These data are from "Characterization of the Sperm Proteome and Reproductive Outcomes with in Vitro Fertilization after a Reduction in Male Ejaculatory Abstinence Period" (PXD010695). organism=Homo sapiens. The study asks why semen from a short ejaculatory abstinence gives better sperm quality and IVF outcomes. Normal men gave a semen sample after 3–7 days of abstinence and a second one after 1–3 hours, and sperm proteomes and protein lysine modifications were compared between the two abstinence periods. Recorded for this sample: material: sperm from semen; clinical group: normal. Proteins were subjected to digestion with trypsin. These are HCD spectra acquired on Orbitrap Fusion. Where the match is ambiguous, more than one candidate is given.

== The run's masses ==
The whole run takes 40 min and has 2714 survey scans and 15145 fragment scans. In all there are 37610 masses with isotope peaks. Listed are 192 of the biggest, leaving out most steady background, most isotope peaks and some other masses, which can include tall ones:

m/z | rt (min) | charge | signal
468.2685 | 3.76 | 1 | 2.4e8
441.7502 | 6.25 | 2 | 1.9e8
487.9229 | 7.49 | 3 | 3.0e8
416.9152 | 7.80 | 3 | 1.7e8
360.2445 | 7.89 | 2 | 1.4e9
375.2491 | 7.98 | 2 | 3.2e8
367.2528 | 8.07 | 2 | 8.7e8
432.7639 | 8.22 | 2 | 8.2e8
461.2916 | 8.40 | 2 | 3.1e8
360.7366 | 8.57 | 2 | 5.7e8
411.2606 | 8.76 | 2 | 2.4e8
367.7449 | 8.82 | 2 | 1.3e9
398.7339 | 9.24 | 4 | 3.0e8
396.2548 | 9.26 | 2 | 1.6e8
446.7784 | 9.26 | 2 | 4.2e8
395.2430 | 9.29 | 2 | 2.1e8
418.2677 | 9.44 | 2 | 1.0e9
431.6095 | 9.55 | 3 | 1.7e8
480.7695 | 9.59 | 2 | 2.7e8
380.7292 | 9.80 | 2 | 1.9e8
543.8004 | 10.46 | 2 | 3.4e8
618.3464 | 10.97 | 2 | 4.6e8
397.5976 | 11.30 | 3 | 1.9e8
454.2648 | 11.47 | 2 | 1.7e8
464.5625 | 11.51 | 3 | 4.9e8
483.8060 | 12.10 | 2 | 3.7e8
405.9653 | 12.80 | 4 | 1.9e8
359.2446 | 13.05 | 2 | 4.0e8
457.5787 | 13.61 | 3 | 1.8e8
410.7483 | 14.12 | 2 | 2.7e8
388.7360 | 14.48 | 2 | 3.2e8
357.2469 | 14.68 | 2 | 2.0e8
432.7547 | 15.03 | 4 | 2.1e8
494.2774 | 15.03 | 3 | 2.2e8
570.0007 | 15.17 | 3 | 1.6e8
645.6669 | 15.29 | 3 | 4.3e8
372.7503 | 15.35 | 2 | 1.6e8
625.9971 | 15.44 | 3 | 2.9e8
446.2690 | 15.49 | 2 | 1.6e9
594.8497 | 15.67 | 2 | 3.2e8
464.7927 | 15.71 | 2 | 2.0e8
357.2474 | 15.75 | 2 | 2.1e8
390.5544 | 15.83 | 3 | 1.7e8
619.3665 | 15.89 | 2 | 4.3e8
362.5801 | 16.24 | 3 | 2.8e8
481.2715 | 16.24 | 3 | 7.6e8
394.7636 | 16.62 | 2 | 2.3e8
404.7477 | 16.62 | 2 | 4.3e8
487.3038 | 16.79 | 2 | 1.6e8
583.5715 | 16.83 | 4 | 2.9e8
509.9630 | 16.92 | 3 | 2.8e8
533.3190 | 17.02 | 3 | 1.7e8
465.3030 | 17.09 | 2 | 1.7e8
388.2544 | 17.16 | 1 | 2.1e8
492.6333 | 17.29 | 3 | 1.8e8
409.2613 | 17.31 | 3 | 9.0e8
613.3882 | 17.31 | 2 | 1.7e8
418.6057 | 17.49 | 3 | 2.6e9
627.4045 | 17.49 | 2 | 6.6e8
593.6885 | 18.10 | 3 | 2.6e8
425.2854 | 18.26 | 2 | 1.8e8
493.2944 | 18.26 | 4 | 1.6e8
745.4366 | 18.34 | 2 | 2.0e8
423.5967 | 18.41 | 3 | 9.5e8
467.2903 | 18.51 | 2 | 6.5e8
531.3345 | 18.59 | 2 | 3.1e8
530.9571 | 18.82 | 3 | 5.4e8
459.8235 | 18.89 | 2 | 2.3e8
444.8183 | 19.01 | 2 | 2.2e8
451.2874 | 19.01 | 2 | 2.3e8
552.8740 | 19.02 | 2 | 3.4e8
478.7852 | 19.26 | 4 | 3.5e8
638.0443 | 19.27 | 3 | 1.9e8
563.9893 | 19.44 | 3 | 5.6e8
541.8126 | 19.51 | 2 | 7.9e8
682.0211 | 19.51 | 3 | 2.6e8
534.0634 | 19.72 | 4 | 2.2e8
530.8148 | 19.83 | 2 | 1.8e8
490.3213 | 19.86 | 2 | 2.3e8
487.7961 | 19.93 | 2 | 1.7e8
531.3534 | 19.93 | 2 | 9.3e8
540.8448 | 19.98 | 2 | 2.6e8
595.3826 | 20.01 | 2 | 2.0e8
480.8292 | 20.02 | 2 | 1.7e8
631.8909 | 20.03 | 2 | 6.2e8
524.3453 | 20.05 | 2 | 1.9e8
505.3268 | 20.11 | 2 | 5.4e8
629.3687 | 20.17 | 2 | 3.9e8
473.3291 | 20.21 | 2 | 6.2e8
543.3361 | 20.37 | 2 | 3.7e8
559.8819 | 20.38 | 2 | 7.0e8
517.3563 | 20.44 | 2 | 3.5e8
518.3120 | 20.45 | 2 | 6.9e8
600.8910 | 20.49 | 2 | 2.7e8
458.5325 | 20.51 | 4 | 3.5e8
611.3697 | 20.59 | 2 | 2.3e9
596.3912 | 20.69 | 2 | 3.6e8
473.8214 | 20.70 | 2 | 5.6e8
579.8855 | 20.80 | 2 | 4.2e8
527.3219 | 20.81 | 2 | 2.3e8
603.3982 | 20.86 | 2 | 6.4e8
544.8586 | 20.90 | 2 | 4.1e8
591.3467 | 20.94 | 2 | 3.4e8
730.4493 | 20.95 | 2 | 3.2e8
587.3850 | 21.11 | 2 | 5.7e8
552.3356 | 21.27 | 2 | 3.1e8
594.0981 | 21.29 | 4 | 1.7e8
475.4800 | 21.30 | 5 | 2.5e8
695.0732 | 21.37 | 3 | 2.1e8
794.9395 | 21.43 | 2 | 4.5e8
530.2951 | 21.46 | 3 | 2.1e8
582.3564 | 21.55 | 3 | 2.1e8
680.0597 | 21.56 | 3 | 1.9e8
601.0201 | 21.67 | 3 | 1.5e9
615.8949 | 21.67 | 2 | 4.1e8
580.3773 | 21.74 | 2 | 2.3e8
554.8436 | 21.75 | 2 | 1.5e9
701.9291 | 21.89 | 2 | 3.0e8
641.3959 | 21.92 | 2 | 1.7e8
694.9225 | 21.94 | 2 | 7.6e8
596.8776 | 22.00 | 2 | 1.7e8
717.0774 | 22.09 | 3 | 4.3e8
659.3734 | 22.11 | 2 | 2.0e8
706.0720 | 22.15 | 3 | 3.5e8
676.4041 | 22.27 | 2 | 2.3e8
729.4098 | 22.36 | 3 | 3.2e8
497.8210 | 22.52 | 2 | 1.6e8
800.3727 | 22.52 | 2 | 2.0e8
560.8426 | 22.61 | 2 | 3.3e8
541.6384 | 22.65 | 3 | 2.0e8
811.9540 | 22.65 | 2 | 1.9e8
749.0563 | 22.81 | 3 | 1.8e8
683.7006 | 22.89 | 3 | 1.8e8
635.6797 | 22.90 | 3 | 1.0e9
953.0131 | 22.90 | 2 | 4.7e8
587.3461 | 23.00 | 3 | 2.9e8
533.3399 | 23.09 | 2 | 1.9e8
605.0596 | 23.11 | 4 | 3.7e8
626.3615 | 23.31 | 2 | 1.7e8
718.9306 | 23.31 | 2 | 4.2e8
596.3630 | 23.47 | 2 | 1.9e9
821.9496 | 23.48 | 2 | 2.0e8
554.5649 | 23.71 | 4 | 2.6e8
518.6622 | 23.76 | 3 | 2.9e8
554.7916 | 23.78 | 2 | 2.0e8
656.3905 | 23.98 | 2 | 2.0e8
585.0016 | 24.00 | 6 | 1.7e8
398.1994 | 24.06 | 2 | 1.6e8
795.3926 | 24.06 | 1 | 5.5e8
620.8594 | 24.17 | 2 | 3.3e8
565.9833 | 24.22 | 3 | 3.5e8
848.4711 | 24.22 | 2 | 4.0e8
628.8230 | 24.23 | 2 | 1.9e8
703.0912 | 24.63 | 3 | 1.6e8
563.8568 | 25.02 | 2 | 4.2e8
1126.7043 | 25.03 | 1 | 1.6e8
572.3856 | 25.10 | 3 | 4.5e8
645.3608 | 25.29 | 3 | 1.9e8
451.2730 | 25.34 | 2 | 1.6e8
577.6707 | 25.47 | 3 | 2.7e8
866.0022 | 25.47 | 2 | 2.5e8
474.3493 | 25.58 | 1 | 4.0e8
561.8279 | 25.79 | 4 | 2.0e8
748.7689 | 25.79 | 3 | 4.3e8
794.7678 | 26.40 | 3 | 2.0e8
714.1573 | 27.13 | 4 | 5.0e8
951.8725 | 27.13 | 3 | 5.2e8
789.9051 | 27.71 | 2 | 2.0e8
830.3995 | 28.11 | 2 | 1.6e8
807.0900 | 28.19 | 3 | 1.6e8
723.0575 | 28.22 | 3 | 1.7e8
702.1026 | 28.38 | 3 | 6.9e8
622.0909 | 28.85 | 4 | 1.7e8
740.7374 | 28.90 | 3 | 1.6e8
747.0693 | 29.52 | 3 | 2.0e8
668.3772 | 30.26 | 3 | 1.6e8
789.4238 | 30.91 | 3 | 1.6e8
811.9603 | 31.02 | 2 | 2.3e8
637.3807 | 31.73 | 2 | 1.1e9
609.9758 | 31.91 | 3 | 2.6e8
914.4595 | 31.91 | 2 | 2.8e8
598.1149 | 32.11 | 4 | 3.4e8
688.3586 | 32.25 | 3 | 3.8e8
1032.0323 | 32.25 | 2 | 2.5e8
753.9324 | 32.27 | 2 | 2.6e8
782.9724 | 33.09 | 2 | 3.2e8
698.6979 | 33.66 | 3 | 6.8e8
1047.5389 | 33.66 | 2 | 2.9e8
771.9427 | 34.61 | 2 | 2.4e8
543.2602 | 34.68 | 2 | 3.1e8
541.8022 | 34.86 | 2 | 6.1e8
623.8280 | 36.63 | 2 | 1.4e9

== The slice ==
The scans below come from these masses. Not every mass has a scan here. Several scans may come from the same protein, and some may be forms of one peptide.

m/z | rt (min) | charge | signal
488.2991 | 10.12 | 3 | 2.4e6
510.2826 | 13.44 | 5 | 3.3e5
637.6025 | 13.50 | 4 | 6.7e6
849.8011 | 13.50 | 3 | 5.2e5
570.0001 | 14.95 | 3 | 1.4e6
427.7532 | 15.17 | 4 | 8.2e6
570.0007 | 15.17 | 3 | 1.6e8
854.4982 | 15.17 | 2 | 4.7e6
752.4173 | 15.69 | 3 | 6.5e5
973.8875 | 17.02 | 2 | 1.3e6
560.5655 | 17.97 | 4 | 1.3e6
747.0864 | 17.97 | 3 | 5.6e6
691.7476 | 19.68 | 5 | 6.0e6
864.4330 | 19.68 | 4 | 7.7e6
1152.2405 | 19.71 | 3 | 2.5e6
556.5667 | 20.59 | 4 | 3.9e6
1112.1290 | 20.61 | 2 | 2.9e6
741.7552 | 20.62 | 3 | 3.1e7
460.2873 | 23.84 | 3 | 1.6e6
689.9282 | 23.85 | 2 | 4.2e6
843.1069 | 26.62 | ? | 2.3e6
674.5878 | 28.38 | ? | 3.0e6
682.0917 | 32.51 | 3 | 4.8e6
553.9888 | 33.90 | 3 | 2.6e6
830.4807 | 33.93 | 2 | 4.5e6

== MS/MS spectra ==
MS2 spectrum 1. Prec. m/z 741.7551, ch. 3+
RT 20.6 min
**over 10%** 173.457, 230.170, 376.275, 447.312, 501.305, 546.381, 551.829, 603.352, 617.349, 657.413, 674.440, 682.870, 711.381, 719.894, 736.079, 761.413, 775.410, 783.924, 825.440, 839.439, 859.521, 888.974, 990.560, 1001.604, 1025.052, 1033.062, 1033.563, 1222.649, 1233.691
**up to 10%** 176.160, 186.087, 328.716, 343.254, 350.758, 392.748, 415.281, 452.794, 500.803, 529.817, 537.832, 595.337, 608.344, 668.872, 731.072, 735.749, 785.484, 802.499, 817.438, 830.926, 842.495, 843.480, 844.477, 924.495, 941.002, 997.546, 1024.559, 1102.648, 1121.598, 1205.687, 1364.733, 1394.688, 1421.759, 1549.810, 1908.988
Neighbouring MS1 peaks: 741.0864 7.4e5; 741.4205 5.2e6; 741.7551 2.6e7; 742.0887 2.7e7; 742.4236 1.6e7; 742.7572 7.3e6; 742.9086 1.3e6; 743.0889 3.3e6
Match: (+229.16)-LK(+229.16)EGDTMMGQQVAK(+229.16), probability 99%
From: Prostaglandin reductase 1 (PTGR1, Q14914)
Assigned peaks: int. GQ 186.087, whole tag 230.170, b1 343.254, b2++ 350.758, y1 376.275, b3++ 415.281, y2 447.312, b5++ 501.305, y3 546.381, b6++ 551.829, b7-H2O++ 608.344, b7++ 617.349, y4-NH3 657.413, y4 674.440, b8++ 682.870, b9++ 711.381, prec-H2O+++ 735.749, prec-NH3+++ 736.079, b10++ 775.410, y5 802.499, b11-NH3++ 830.926, b11++ 839.439, y6-NH3 842.495, y6 859.521, b12++ 888.974, b13++ 924.495, y13++ 941.002, y7 990.560, b5 1001.604, b6 1102.648, y8 1121.598, y9 1222.649, b7 1233.691, b8 1364.733, y11 1394.688, b9 1421.759, b10 1549.810

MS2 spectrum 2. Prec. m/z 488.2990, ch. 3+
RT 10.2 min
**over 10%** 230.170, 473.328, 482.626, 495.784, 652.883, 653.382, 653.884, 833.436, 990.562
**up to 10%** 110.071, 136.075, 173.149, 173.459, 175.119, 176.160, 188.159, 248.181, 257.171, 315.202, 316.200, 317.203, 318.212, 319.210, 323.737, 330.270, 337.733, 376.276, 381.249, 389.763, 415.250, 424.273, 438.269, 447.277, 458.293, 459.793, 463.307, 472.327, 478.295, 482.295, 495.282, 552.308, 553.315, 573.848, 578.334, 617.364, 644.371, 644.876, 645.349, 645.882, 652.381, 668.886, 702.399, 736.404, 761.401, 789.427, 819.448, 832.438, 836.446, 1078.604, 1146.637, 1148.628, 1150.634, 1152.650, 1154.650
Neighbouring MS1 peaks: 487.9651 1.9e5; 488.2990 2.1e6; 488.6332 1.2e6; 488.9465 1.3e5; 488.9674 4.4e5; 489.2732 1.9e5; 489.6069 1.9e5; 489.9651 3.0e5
Match: (+229.16)-SK(+229.16)SNDPK(+229.16), probability 99%
From: Late cornified envelope-like proline-rich protein 1 (LELP1, Q5T871)
Assigned peaks: whole tag 230.170, b1 317.203, b2++ 337.733, y1 376.276, b3++ 381.249, b4++ 438.269, y2 473.328, prec-H2O+++ 482.295, prec-NH3+++ 482.626, b5++ 495.784, y6++ 573.848, y4 702.399, y5 789.427, b5 990.562

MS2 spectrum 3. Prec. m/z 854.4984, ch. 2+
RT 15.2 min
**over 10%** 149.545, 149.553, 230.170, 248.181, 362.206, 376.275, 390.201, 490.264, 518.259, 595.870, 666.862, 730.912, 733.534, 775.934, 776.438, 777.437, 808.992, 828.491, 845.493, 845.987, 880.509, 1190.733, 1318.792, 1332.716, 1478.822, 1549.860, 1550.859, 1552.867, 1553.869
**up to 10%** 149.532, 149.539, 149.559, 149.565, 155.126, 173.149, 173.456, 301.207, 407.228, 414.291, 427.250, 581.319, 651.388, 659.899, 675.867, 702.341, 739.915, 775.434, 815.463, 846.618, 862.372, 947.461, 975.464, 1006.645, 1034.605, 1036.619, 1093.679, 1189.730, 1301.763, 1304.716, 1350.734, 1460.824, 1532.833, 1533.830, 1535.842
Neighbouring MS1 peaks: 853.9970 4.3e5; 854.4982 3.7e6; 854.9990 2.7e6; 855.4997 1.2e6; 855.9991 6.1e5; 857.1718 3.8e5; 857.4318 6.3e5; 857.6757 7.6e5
Match: (+229.16)-C(+57.02)QPSC(+57.02)LK(+229.16)K(+229.16), probability 99%
From: Late cornified envelope-like proline-rich protein 1 (LELP1, Q5T871)
Assigned peaks: whole tag 230.170, a1 362.206, y1 376.275, b1 390.201, a2 490.264, b2 518.259, y6++ 595.870, y7-NH3++ 651.388, y7++ 659.899, b7++ 666.862, b4 702.341, y2 733.534, int. PSC(+57.02)LK(+229.16) 815.463, prec-H2O++ 845.493, prec-NH3++ 845.987, y3 846.618, b5 862.372, a6 947.461, b6 975.464, y4 1006.645, y5 1093.679, y6 1190.733, y7-NH3 1301.763, a7 1304.716, y7 1318.792, b7 1332.716

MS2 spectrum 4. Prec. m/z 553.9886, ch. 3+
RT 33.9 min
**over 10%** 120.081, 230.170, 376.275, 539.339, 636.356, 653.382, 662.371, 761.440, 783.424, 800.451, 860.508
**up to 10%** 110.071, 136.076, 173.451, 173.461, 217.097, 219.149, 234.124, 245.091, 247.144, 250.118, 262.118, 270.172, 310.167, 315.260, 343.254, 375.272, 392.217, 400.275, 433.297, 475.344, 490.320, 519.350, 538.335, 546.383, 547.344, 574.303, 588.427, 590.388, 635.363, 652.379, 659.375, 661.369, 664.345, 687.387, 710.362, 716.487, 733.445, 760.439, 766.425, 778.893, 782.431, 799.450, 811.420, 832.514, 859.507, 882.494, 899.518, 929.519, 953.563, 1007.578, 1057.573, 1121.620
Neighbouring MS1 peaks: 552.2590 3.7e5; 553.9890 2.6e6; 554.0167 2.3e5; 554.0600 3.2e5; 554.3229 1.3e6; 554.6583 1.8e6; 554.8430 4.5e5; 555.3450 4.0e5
Match: (+229.16)-LGFDVVFNYK(+229.16), probability 99%
From: Prostaglandin reductase 1 (PTGR1, Q14914)
Assigned peaks: imm F 120.081, imm Y 136.076, int. VF-CO 219.149, whole tag 230.170, int. FN-CO 234.124, int. VF 247.144, int. FN 262.118, y2++ 270.172, a1 315.260, b1 343.254, y1 376.275, y4-NH3++ 392.217, b2 400.275, a3 519.350, y2 539.339, b3 547.344, y3-NH3 636.356, y3 653.382, b4 662.371, a5 733.445, b5 761.440, y4-NH3 783.424, y4 800.451, a6 832.514, b6 860.508, y5-NH3 882.494, y5 899.518, b7 1007.578, b8 1121.620

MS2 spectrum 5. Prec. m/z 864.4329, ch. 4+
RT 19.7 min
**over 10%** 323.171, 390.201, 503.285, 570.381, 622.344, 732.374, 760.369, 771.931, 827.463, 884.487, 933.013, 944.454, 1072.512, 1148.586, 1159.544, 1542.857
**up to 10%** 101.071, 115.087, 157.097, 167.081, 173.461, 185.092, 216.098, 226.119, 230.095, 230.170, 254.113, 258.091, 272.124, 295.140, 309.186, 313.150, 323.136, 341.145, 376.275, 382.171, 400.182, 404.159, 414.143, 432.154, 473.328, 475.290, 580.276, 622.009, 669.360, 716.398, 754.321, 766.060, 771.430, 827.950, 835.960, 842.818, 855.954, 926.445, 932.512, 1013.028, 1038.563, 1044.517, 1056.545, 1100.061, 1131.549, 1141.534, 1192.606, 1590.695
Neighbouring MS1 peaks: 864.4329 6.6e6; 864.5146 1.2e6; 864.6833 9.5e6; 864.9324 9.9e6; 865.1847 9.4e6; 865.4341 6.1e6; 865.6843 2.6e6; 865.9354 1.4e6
Match: (+229.16)-C(+57.02)LPC(+57.02)PSQSPSSC(+57.02)PPQPC(+57.02)TK(+229.16)PC(+57.02)PPK(+229.16), probability 99%
From: Late cornified envelope-like proline-rich protein 1 (LELP1, Q5T871)
Assigned peaks: imm Q 101.071, int. PS-CO 157.097, int. PS-H2O 167.081, int. PS 185.092, int. SQ 216.098, int. PQ 226.119, int. PC(+57.02)-CO 230.095, whole tag 230.170, int. SPS-H2O 254.113, int. PC(+57.02) 258.091, int. SPS 272.124, int. PSQ-H2O 295.140, int. PSQ 313.150, int. PPQ 323.171, y1 376.275, b1 390.201, int. PSQS 400.182, int. PSSC(+57.02) 432.154, y2 473.328, a2 475.290, b2 503.285, y3 570.381, y12+++ 622.344, int. PC(+57.02)TK(+229.16) 716.398, a4 732.374, b4 760.369, y16+++ 766.060, y9++ 771.931, y5 827.463, y10++ 835.960, y11++ 884.487, b6-H2O 926.445, y12++ 933.013, b6 944.454, y13++ 1013.028, a7 1044.517, y14++ 1056.545, b7 1072.512, y15++ 1100.061, a8 1131.549, b8-H2O 1141.534, y16++ 1148.586, b8 1159.544, y9 1542.857, b12 1590.695

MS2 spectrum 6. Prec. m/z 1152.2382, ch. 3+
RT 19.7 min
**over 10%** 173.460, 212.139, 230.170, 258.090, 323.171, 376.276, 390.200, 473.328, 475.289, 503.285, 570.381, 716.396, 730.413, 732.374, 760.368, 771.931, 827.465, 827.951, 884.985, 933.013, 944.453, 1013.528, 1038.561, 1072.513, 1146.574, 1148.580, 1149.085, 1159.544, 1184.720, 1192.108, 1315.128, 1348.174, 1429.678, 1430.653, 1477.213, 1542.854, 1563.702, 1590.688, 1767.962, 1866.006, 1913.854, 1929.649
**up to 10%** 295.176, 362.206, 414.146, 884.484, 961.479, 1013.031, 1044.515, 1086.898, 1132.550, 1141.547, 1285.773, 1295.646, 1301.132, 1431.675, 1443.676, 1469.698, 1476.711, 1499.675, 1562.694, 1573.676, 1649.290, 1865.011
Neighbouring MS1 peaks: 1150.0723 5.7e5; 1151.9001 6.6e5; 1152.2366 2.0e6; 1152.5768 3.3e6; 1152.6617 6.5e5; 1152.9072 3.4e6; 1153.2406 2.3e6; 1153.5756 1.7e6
The same neutral mass as scan 5, in a different charge state and at about the same time. Shared peaks include that scan's y3, y5, y9, y9++, y11++, y12++, y13++ and y16++.
Match: (+229.16)-C(+57.02)LPC(+57.02)PSQSPSSC(+57.02)PPQPC(+57.02)TK(+229.16)PC(+57.02)PPK(+229.16), probability 99%
From: Late cornified envelope-like proline-rich protein 1 (LELP1, Q5T871)
Assigned peaks: whole tag 230.170, int. PC(+57.02) 258.090, int. PPQ 323.171, a1 362.206, y1 376.276, b1 390.200, y2 473.328, a2 475.289, b2 503.285, y3 570.381, int. PC(+57.02)TK(+229.16) 716.396, y4 730.413, a4 732.374, b4 760.368, y9++ 771.931, y5 827.465, y11++ 884.484, y11++ 13C 884.985, y12++ 933.013, b6 944.453, y13++ 1013.031, y13++ 13C 1013.528, a7 1044.515, b7 1072.513, y16++ 1148.580, y16++ 13C 1149.085, b8 1159.544, y6 1184.720, y17++ 1192.108, y7 1285.773, y20++ 1348.174, b11 1430.653, y22++ 1476.711, y9 1542.854, a12 1562.694, a12 13C 1563.702, b12-NH3 1573.676, b12 1590.688, y11 1767.962, y12 1865.011, y12 13C 1866.006

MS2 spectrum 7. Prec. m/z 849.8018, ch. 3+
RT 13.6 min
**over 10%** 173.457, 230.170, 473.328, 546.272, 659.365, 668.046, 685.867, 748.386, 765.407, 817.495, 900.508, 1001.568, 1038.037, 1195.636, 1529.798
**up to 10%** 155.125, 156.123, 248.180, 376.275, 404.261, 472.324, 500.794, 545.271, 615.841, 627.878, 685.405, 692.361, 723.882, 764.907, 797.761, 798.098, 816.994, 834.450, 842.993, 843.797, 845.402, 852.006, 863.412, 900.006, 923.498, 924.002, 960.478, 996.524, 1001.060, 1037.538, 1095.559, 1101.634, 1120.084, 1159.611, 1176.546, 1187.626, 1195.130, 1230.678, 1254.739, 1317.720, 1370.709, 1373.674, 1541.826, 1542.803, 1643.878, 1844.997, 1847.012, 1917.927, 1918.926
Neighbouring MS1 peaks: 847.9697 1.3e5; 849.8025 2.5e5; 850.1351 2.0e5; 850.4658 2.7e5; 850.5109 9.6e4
Match: (+229.16)-SNDPK(+229.16)TEPK(+229.16)N(+0.98)C(+57.02)DPK(+229.16), probability 99%
From: Late cornified envelope-like proline-rich protein 1 (LELP1, Q5T871)
Assigned peaks: whole tag 230.170, y1 376.275, y2 473.328, b5++ 500.794, b3 546.272, b7++ 615.841, y7++ 659.365, y11+++ 668.046, int. PK(+229.16)TE 685.405, y8++ 723.882, y4 748.386, y9-H2O++ 765.407, b9++ 842.993, prec-H2O+++ 843.797, y5-H2O 845.402, y5 863.412, b10++ 900.508, y11++ 1001.568, b12++ 1038.037, b6 1101.634, b7 1230.678, y7 1317.720, y9-H2O 1529.798

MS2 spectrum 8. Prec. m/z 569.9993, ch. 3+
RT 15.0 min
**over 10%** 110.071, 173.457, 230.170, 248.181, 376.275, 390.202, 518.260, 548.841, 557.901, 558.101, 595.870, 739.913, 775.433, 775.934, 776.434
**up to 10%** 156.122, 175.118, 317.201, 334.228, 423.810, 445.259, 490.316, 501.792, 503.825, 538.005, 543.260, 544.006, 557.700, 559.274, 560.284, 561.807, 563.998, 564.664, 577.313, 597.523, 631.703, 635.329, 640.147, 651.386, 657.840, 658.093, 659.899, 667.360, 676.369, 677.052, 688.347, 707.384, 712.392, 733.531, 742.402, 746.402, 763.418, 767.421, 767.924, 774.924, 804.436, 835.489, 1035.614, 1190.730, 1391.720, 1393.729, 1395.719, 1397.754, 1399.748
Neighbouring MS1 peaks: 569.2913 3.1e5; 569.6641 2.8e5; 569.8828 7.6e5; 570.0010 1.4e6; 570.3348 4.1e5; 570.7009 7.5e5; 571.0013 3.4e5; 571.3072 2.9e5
Same neutral mass as scan 3, in a different charge state and at about the same time. Recurring here: that scan's b1, b2, y1, y2, y6, y6++ and y7++.
Match: (+229.16)-C(+57.02)QPSC(+57.02)LK(+229.16)K(+229.16), probability 90%
From: Late cornified envelope-like proline-rich protein 1 (LELP1, Q5T871)
Assigned peaks: whole tag 230.170, y1 376.275, b1 390.202, y3++ 423.810, y4++ 503.825, b2 518.260, prec-H2O+++ 563.998, y6++ 595.870, y7-NH3++ 651.386, y7++ 659.899, y2 733.531, y6 1190.730

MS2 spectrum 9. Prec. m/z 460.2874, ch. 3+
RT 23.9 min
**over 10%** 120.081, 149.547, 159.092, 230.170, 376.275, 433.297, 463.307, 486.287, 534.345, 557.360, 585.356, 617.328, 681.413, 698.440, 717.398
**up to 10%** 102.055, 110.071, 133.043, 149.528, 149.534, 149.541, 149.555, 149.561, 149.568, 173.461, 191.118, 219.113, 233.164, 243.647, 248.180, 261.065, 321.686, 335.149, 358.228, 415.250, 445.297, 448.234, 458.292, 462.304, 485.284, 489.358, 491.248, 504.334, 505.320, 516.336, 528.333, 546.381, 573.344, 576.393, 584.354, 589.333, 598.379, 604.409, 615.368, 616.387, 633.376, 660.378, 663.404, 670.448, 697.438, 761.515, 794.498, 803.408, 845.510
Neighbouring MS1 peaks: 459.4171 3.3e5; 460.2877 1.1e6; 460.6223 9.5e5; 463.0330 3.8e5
Match: (+229.16)-QGAVLFASK(+229.16), probability 99%
From: WD repeat-containing protein 11 (WDR11, Q9BZH6)
Assigned peaks: imm F 120.081, int. FA-CO 191.118, int. FA 219.113, whole tag 230.170, b1 358.228, y1 376.275, b2 415.250, y2-H2O 445.297, a3 458.292, y2 463.307, b3 486.287, y3-H2O 516.336, y3 534.345, a4 557.360, b4 585.356, y4-H2O 663.404, a5 670.448, y4 681.413, b5 698.440, y5 794.498, b6 845.510

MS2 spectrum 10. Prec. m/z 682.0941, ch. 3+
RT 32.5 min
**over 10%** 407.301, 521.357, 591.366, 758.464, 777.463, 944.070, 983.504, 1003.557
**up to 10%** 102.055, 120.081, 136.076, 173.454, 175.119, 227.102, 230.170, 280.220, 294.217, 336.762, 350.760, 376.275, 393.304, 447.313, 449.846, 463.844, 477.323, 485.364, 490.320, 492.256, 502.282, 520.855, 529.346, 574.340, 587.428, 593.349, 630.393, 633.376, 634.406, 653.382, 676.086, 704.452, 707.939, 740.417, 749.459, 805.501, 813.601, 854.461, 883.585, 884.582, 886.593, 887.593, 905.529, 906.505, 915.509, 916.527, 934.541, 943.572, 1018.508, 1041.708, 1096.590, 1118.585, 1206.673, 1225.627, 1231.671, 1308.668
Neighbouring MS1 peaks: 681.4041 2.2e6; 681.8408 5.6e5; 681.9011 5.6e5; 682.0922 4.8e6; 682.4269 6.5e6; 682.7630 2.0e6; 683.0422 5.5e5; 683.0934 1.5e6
Match: (+229.16)-K(+229.16)LLLDPEFTLLQR, probability 99%
From: WD repeat-containing protein 11 (WDR11, Q9BZH6)
Assigned peaks: imm E 102.055, imm F 120.081, y1 175.119, int. PE 227.102, whole tag 230.170, b1++ 294.217, b2++ 350.760, b3++ 407.301, b4++ 463.844, y8++ 502.282, b5++ 521.357, y4 529.346, b1 587.428, y5 630.393, b7++ 634.406, prec-H2O+++ 676.086, b8++ 707.939, b9-H2O++ 749.459, b9++ 758.464, y6 777.463, b3 813.601, y7 906.505, y8 1003.557, b5 1041.708, y9 1118.585, y10 1231.671

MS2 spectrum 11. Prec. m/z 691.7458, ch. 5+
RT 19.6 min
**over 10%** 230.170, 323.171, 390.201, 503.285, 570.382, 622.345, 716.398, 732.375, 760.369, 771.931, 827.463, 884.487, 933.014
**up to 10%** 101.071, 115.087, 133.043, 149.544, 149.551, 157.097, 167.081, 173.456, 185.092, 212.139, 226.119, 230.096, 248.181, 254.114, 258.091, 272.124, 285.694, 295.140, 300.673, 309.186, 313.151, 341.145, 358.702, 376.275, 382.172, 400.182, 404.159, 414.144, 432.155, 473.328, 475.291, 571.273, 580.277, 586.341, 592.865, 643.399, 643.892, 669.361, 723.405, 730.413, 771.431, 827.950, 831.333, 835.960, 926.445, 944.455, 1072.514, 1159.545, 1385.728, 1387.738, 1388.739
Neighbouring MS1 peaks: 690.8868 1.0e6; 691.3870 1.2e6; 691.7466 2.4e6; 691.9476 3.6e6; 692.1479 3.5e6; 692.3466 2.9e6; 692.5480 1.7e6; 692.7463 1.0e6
The same neutral mass as scan 6, in a different charge state and at about the same time. Recurring here: scan 6's y1, y2, y3, y4, y5, y9++, y11++ and y12++.
Match: (+229.16)-C(+57.02)LPC(+57.02)PSQSPSSC(+57.02)PPQPC(+57.02)TK(+229.16)PC(+57.02)PPK(+229.16), probability 99%
From: Late cornified envelope-like proline-rich protein 1 (LELP1, Q5T871)
Assigned peaks: imm Q 101.071, imm C(cam) 133.043, int. PS-CO 157.097, int. PS-H2O 167.081, int. PS 185.092, int. PQ 226.119, int. PC(+57.02)-CO 230.096, whole tag 230.170, int. SPS-H2O 254.114, int. PC(+57.02) 258.091, int. SPS 272.124, y3++ 285.694, int. PSQ-H2O 295.140, int. PSQ 313.151, int. PPQ 323.171, y1 376.275, b1 390.201, int. PSQS 400.182, int. PSSC(+57.02) 432.155, y2 473.328, a2 475.291, b2 503.285, y3 570.382, y6++ 592.865, y12+++ 622.345, int. PC(+57.02)TK(+229.16) 716.398, y8++ 723.405, y4 730.413, a4 732.375, b4 760.369, y9++ 771.931, y5 827.463, y10++ 835.960, y11++ 884.487, b6-H2O 926.445, y12++ 933.014, b6 944.455, b7 1072.514, b8 1159.545

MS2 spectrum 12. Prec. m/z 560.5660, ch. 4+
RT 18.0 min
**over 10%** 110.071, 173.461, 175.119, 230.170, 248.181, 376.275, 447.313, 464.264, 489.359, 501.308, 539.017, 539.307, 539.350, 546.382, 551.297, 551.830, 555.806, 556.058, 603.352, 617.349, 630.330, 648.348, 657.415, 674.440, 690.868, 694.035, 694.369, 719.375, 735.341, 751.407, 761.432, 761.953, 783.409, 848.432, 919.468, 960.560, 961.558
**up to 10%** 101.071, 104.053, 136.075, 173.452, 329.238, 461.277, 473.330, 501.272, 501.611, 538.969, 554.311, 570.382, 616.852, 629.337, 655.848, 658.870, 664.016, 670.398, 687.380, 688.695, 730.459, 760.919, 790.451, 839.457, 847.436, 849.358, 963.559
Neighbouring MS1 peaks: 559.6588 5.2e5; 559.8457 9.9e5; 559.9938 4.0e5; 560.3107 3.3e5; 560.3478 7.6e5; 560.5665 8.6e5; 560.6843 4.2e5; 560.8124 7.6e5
Against scan 1, this peptide measures about 15.99 Da heavier. The peaks in common include that scan's b5++, b6++, b7++, y1, y2, y3 and y4. Moved by the same mass, divided by the ion's charge: that scan's b8++ to 690.868, b9++ to 719.375, b10++ to 783.409, b11++ to 847.436.
Match: (+229.16)-LK(+229.16)EGDTMM(+15.99)GQQVAK(+229.16), probability 90% / (+229.16)-LK(+229.16)EGDTM(+15.99)MGQQVAK(+229.16), probability 10%
From: Prostaglandin reductase 1 (PTGR1, Q14914)
Assigned peaks for the leading candidate: imm Q 101.071, imm M 104.053, whole tag 230.170, y1 376.275, y2 447.313, b5++ 501.308, y3 546.382, b6++ 551.830, prec-H2O++++ 556.058, b7++ 617.349, y4-NH3 657.415, y4 674.440, b8++ 690.868, b9++ 719.375, b10++ 783.409, b11++ 847.436

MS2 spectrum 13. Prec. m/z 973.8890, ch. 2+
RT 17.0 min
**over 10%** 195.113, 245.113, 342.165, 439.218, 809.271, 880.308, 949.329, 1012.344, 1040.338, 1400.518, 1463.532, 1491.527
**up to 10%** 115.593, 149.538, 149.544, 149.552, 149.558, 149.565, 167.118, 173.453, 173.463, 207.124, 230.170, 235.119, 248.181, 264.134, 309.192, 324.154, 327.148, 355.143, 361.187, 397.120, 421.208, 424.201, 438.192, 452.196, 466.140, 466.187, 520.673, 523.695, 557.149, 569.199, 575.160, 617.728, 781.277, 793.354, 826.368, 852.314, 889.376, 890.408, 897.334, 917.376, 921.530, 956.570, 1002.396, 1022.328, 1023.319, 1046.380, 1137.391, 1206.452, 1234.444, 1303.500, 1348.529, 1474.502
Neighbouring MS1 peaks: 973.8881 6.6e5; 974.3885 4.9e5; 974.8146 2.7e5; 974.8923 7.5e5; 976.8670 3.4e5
Match: C(+57.02)PSSC(+57.02)PHAC(+57.02)PPPC(+57.02)PPPE, probability 90%
From: Late cornified envelope-like proline-rich protein 1 (LELP1, Q5T871)
Assigned peaks: y2 245.113, y3-H2O 324.154, y3 342.165, int. C(+57.02)PP 355.143, y4-H2O 421.208, y4 439.218, int. C(+57.02)PPP 452.196, int. C(+57.02)PHA 466.187, y7 793.354, y8 890.408, b8 897.334, b12 1348.529

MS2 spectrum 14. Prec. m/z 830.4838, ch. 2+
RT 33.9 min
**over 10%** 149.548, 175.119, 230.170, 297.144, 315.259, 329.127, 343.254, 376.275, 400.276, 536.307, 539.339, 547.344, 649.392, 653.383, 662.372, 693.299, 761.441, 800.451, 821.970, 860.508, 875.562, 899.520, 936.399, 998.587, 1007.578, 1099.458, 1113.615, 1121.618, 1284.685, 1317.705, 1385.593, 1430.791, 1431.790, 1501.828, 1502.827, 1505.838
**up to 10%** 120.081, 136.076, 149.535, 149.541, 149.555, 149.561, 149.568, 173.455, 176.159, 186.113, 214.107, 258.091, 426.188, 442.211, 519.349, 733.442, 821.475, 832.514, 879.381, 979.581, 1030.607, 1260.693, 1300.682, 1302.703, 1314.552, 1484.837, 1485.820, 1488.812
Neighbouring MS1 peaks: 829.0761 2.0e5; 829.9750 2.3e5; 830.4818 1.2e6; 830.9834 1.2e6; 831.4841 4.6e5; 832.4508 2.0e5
The same neutral mass as scan 4, at another charge and at about the same time. The peaks in common include that scan's b6, b7, b8, y1, y2, y3, y4 and y5.
Match: (+229.16)-LGFDVVFNYK(+229.16), probability 99%
From: Prostaglandin reductase 1 (PTGR1, Q14914)
Assigned peaks: imm F 120.081, imm Y 136.076, whole tag 230.170, a1 315.259, b1 343.254, y1 376.275, b2 400.276, a3 519.349, y2 539.339, b3 547.344, y3 653.383, b4 662.372, a5 733.442, b5 761.441, y4 800.451, prec-H2O++ 821.475, prec-NH3++ 821.970, a6 832.514, b6 860.508, y5 899.520, a7 979.581, y6 998.587, b7 1007.578, y7 1113.615, b8 1121.618, y8 1260.693, b9 1284.685, y9-NH3 1300.682, y9 1317.705

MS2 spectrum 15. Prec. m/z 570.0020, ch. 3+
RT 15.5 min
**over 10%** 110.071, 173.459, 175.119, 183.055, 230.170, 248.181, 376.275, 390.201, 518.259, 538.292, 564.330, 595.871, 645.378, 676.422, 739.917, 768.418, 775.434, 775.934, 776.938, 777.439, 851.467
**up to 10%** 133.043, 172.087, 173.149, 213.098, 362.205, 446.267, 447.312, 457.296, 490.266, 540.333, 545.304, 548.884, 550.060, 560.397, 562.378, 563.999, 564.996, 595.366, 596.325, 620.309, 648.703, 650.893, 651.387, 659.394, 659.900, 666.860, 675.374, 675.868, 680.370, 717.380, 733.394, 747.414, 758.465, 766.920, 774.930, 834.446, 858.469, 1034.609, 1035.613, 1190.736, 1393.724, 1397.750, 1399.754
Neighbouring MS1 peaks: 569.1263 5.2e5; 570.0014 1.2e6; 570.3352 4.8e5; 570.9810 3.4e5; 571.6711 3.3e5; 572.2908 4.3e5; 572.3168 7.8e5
The same neutral mass as scan 3, in a different charge state and at about the same time. The peaks in common include that scan's b1, b2, b7++, y1, y6, y6++ and y7++.
Match: (+229.16)-C(+57.02)QPSC(+57.02)LK(+229.16)K(+229.16), probability 90%
From: Late cornified envelope-like proline-rich protein 1 (LELP1, Q5T871)
Assigned peaks: imm C(cam) 133.043, whole tag 230.170, a1 362.205, y1 376.275, b1 390.201, a2 490.266, b2 518.259, prec-H2O+++ 563.999, prec-NH3+++ 564.330, y6++ 595.871, y7-H2O++ 650.893, y7-NH3++ 651.387, y7++ 659.900, b7++ 666.860, y6 1190.736

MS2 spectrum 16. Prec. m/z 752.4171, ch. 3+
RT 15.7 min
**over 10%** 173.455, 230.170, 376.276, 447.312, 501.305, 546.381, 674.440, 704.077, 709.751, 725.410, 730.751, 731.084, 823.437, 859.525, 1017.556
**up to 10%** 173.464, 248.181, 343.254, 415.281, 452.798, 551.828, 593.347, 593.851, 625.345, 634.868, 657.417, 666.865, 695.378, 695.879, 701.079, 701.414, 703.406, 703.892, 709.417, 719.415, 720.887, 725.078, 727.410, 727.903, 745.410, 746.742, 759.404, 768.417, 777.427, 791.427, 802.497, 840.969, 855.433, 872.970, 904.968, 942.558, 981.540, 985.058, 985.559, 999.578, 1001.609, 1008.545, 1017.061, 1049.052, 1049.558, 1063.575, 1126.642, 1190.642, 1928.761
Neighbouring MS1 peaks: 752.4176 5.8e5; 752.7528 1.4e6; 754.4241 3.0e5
Compared with scan 12, the neutral mass is about 15.99 Da heavier. Shared peaks include that scan's b5++, b6++, y1, y2, y3 and y4. Moved by the same mass, divided by the ion's charge: scan 12's b7++ to 625.345, b11++ to 855.433.
Match: (+229.16)-LK(+229.16)EGDTM(+15.99)M(+15.99)GQQVAK(+229.16), probability 99%
From: Prostaglandin reductase 1 (PTGR1, Q14914)
Assigned peaks: whole tag 230.170, b1 343.254, y1 376.276, b3++ 415.281, y2 447.312, b5++ 501.305, y3 546.381, b6++ 551.828, b7++ 625.345, y4-NH3 657.417, y4 674.440, prec-CH4SO+++ 731.084, prec-NH3+++ 746.742, y5 802.497, b11++ 855.433, y6 859.525, b12++ 904.968, y7-CH4SO 942.558, b5 1001.609, y9-CH4SO 1190.642

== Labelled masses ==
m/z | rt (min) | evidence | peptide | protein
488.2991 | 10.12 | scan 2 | (+229.16)-SK(+229.16)SNDPK(+229.16) | LELP1
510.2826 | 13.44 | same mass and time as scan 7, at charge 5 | (+229.16)-SNDPK(+229.16)TEPK(+229.16)N(+0.98)C(+57.02)DPK(+229.16) | LELP1
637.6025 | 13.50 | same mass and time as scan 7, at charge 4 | (+229.16)-SNDPK(+229.16)TEPK(+229.16)N(+0.98)C(+57.02)DPK(+229.16) | LELP1
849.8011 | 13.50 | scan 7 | (+229.16)-SNDPK(+229.16)TEPK(+229.16)N(+0.98)C(+57.02)DPK(+229.16) | LELP1
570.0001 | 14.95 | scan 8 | (+229.16)-C(+57.02)QPSC(+57.02)LK(+229.16)K(+229.16) | LELP1
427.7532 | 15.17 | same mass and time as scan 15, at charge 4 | (+229.16)-C(+57.02)QPSC(+57.02)LK(+229.16)K(+229.16) | LELP1
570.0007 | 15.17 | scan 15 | (+229.16)-C(+57.02)QPSC(+57.02)LK(+229.16)K(+229.16) | LELP1
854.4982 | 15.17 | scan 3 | (+229.16)-C(+57.02)QPSC(+57.02)LK(+229.16)K(+229.16) | LELP1
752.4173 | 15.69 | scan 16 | (+229.16)-LK(+229.16)EGDTM(+15.99)M(+15.99)GQQVAK(+229.16) | PTGR1
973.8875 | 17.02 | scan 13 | C(+57.02)PSSC(+57.02)PHAC(+57.02)PPPC(+57.02)PPPE | LELP1
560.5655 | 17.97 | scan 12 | (+229.16)-LK(+229.16)EGDTMM(+15.99)GQQVAK(+229.16) (site uncertain) | PTGR1
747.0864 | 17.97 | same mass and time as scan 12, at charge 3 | (+229.16)-LK(+229.16)EGDTMM(+15.99)GQQVAK(+229.16) (site uncertain) | PTGR1
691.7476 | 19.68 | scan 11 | (+229.16)-C(+57.02)LPC(+57.02)PSQSPSSC(+57.02)PPQPC(+57.02)TK(+229.16)PC(+57.02)PPK(+229.16) | LELP1
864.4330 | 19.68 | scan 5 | (+229.16)-C(+57.02)LPC(+57.02)PSQSPSSC(+57.02)PPQPC(+57.02)TK(+229.16)PC(+57.02)PPK(+229.16) | LELP1
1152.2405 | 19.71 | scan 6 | (+229.16)-C(+57.02)LPC(+57.02)PSQSPSSC(+57.02)PPQPC(+57.02)TK(+229.16)PC(+57.02)PPK(+229.16) | LELP1
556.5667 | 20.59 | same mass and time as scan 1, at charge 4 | (+229.16)-LK(+229.16)EGDTMMGQQVAK(+229.16) | PTGR1
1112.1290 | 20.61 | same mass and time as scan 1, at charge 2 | (+229.16)-LK(+229.16)EGDTMMGQQVAK(+229.16) | PTGR1
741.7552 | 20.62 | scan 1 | (+229.16)-LK(+229.16)EGDTMMGQQVAK(+229.16) | PTGR1
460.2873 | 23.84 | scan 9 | (+229.16)-QGAVLFASK(+229.16) | WDR11
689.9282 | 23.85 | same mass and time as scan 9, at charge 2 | (+229.16)-QGAVLFASK(+229.16) | WDR11
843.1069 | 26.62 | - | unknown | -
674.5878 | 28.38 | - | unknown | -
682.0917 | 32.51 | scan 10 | (+229.16)-K(+229.16)LLLDPEFTLLQR | WDR11
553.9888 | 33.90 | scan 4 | (+229.16)-LGFDVVFNYK(+229.16) | PTGR1
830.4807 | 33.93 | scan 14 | (+229.16)-LGFDVVFNYK(+229.16) | PTGR1

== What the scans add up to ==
- Scans 1, 4, 12, 14 and 16: 2 peptides of Prostaglandin reductase 1 (PTGR1, Q14914). These scans cover residues 57-70 and 185-194 of its 329 residues.
- Scans 2, 3, 5, 6, 7, 8, 11, 13 and 15: 5 peptides of Late cornified envelope-like proline-rich protein 1 (LELP1, Q5T871). These scans cover residues 7-22, 31-38 and 58-98 of its 98 residues.
- Scans 9 and 10: 2 peptides of WD repeat-containing protein 11 (WDR11, Q9BZH6). These scans cover residues 900-912 and 1194-1202 of its 1224 residues.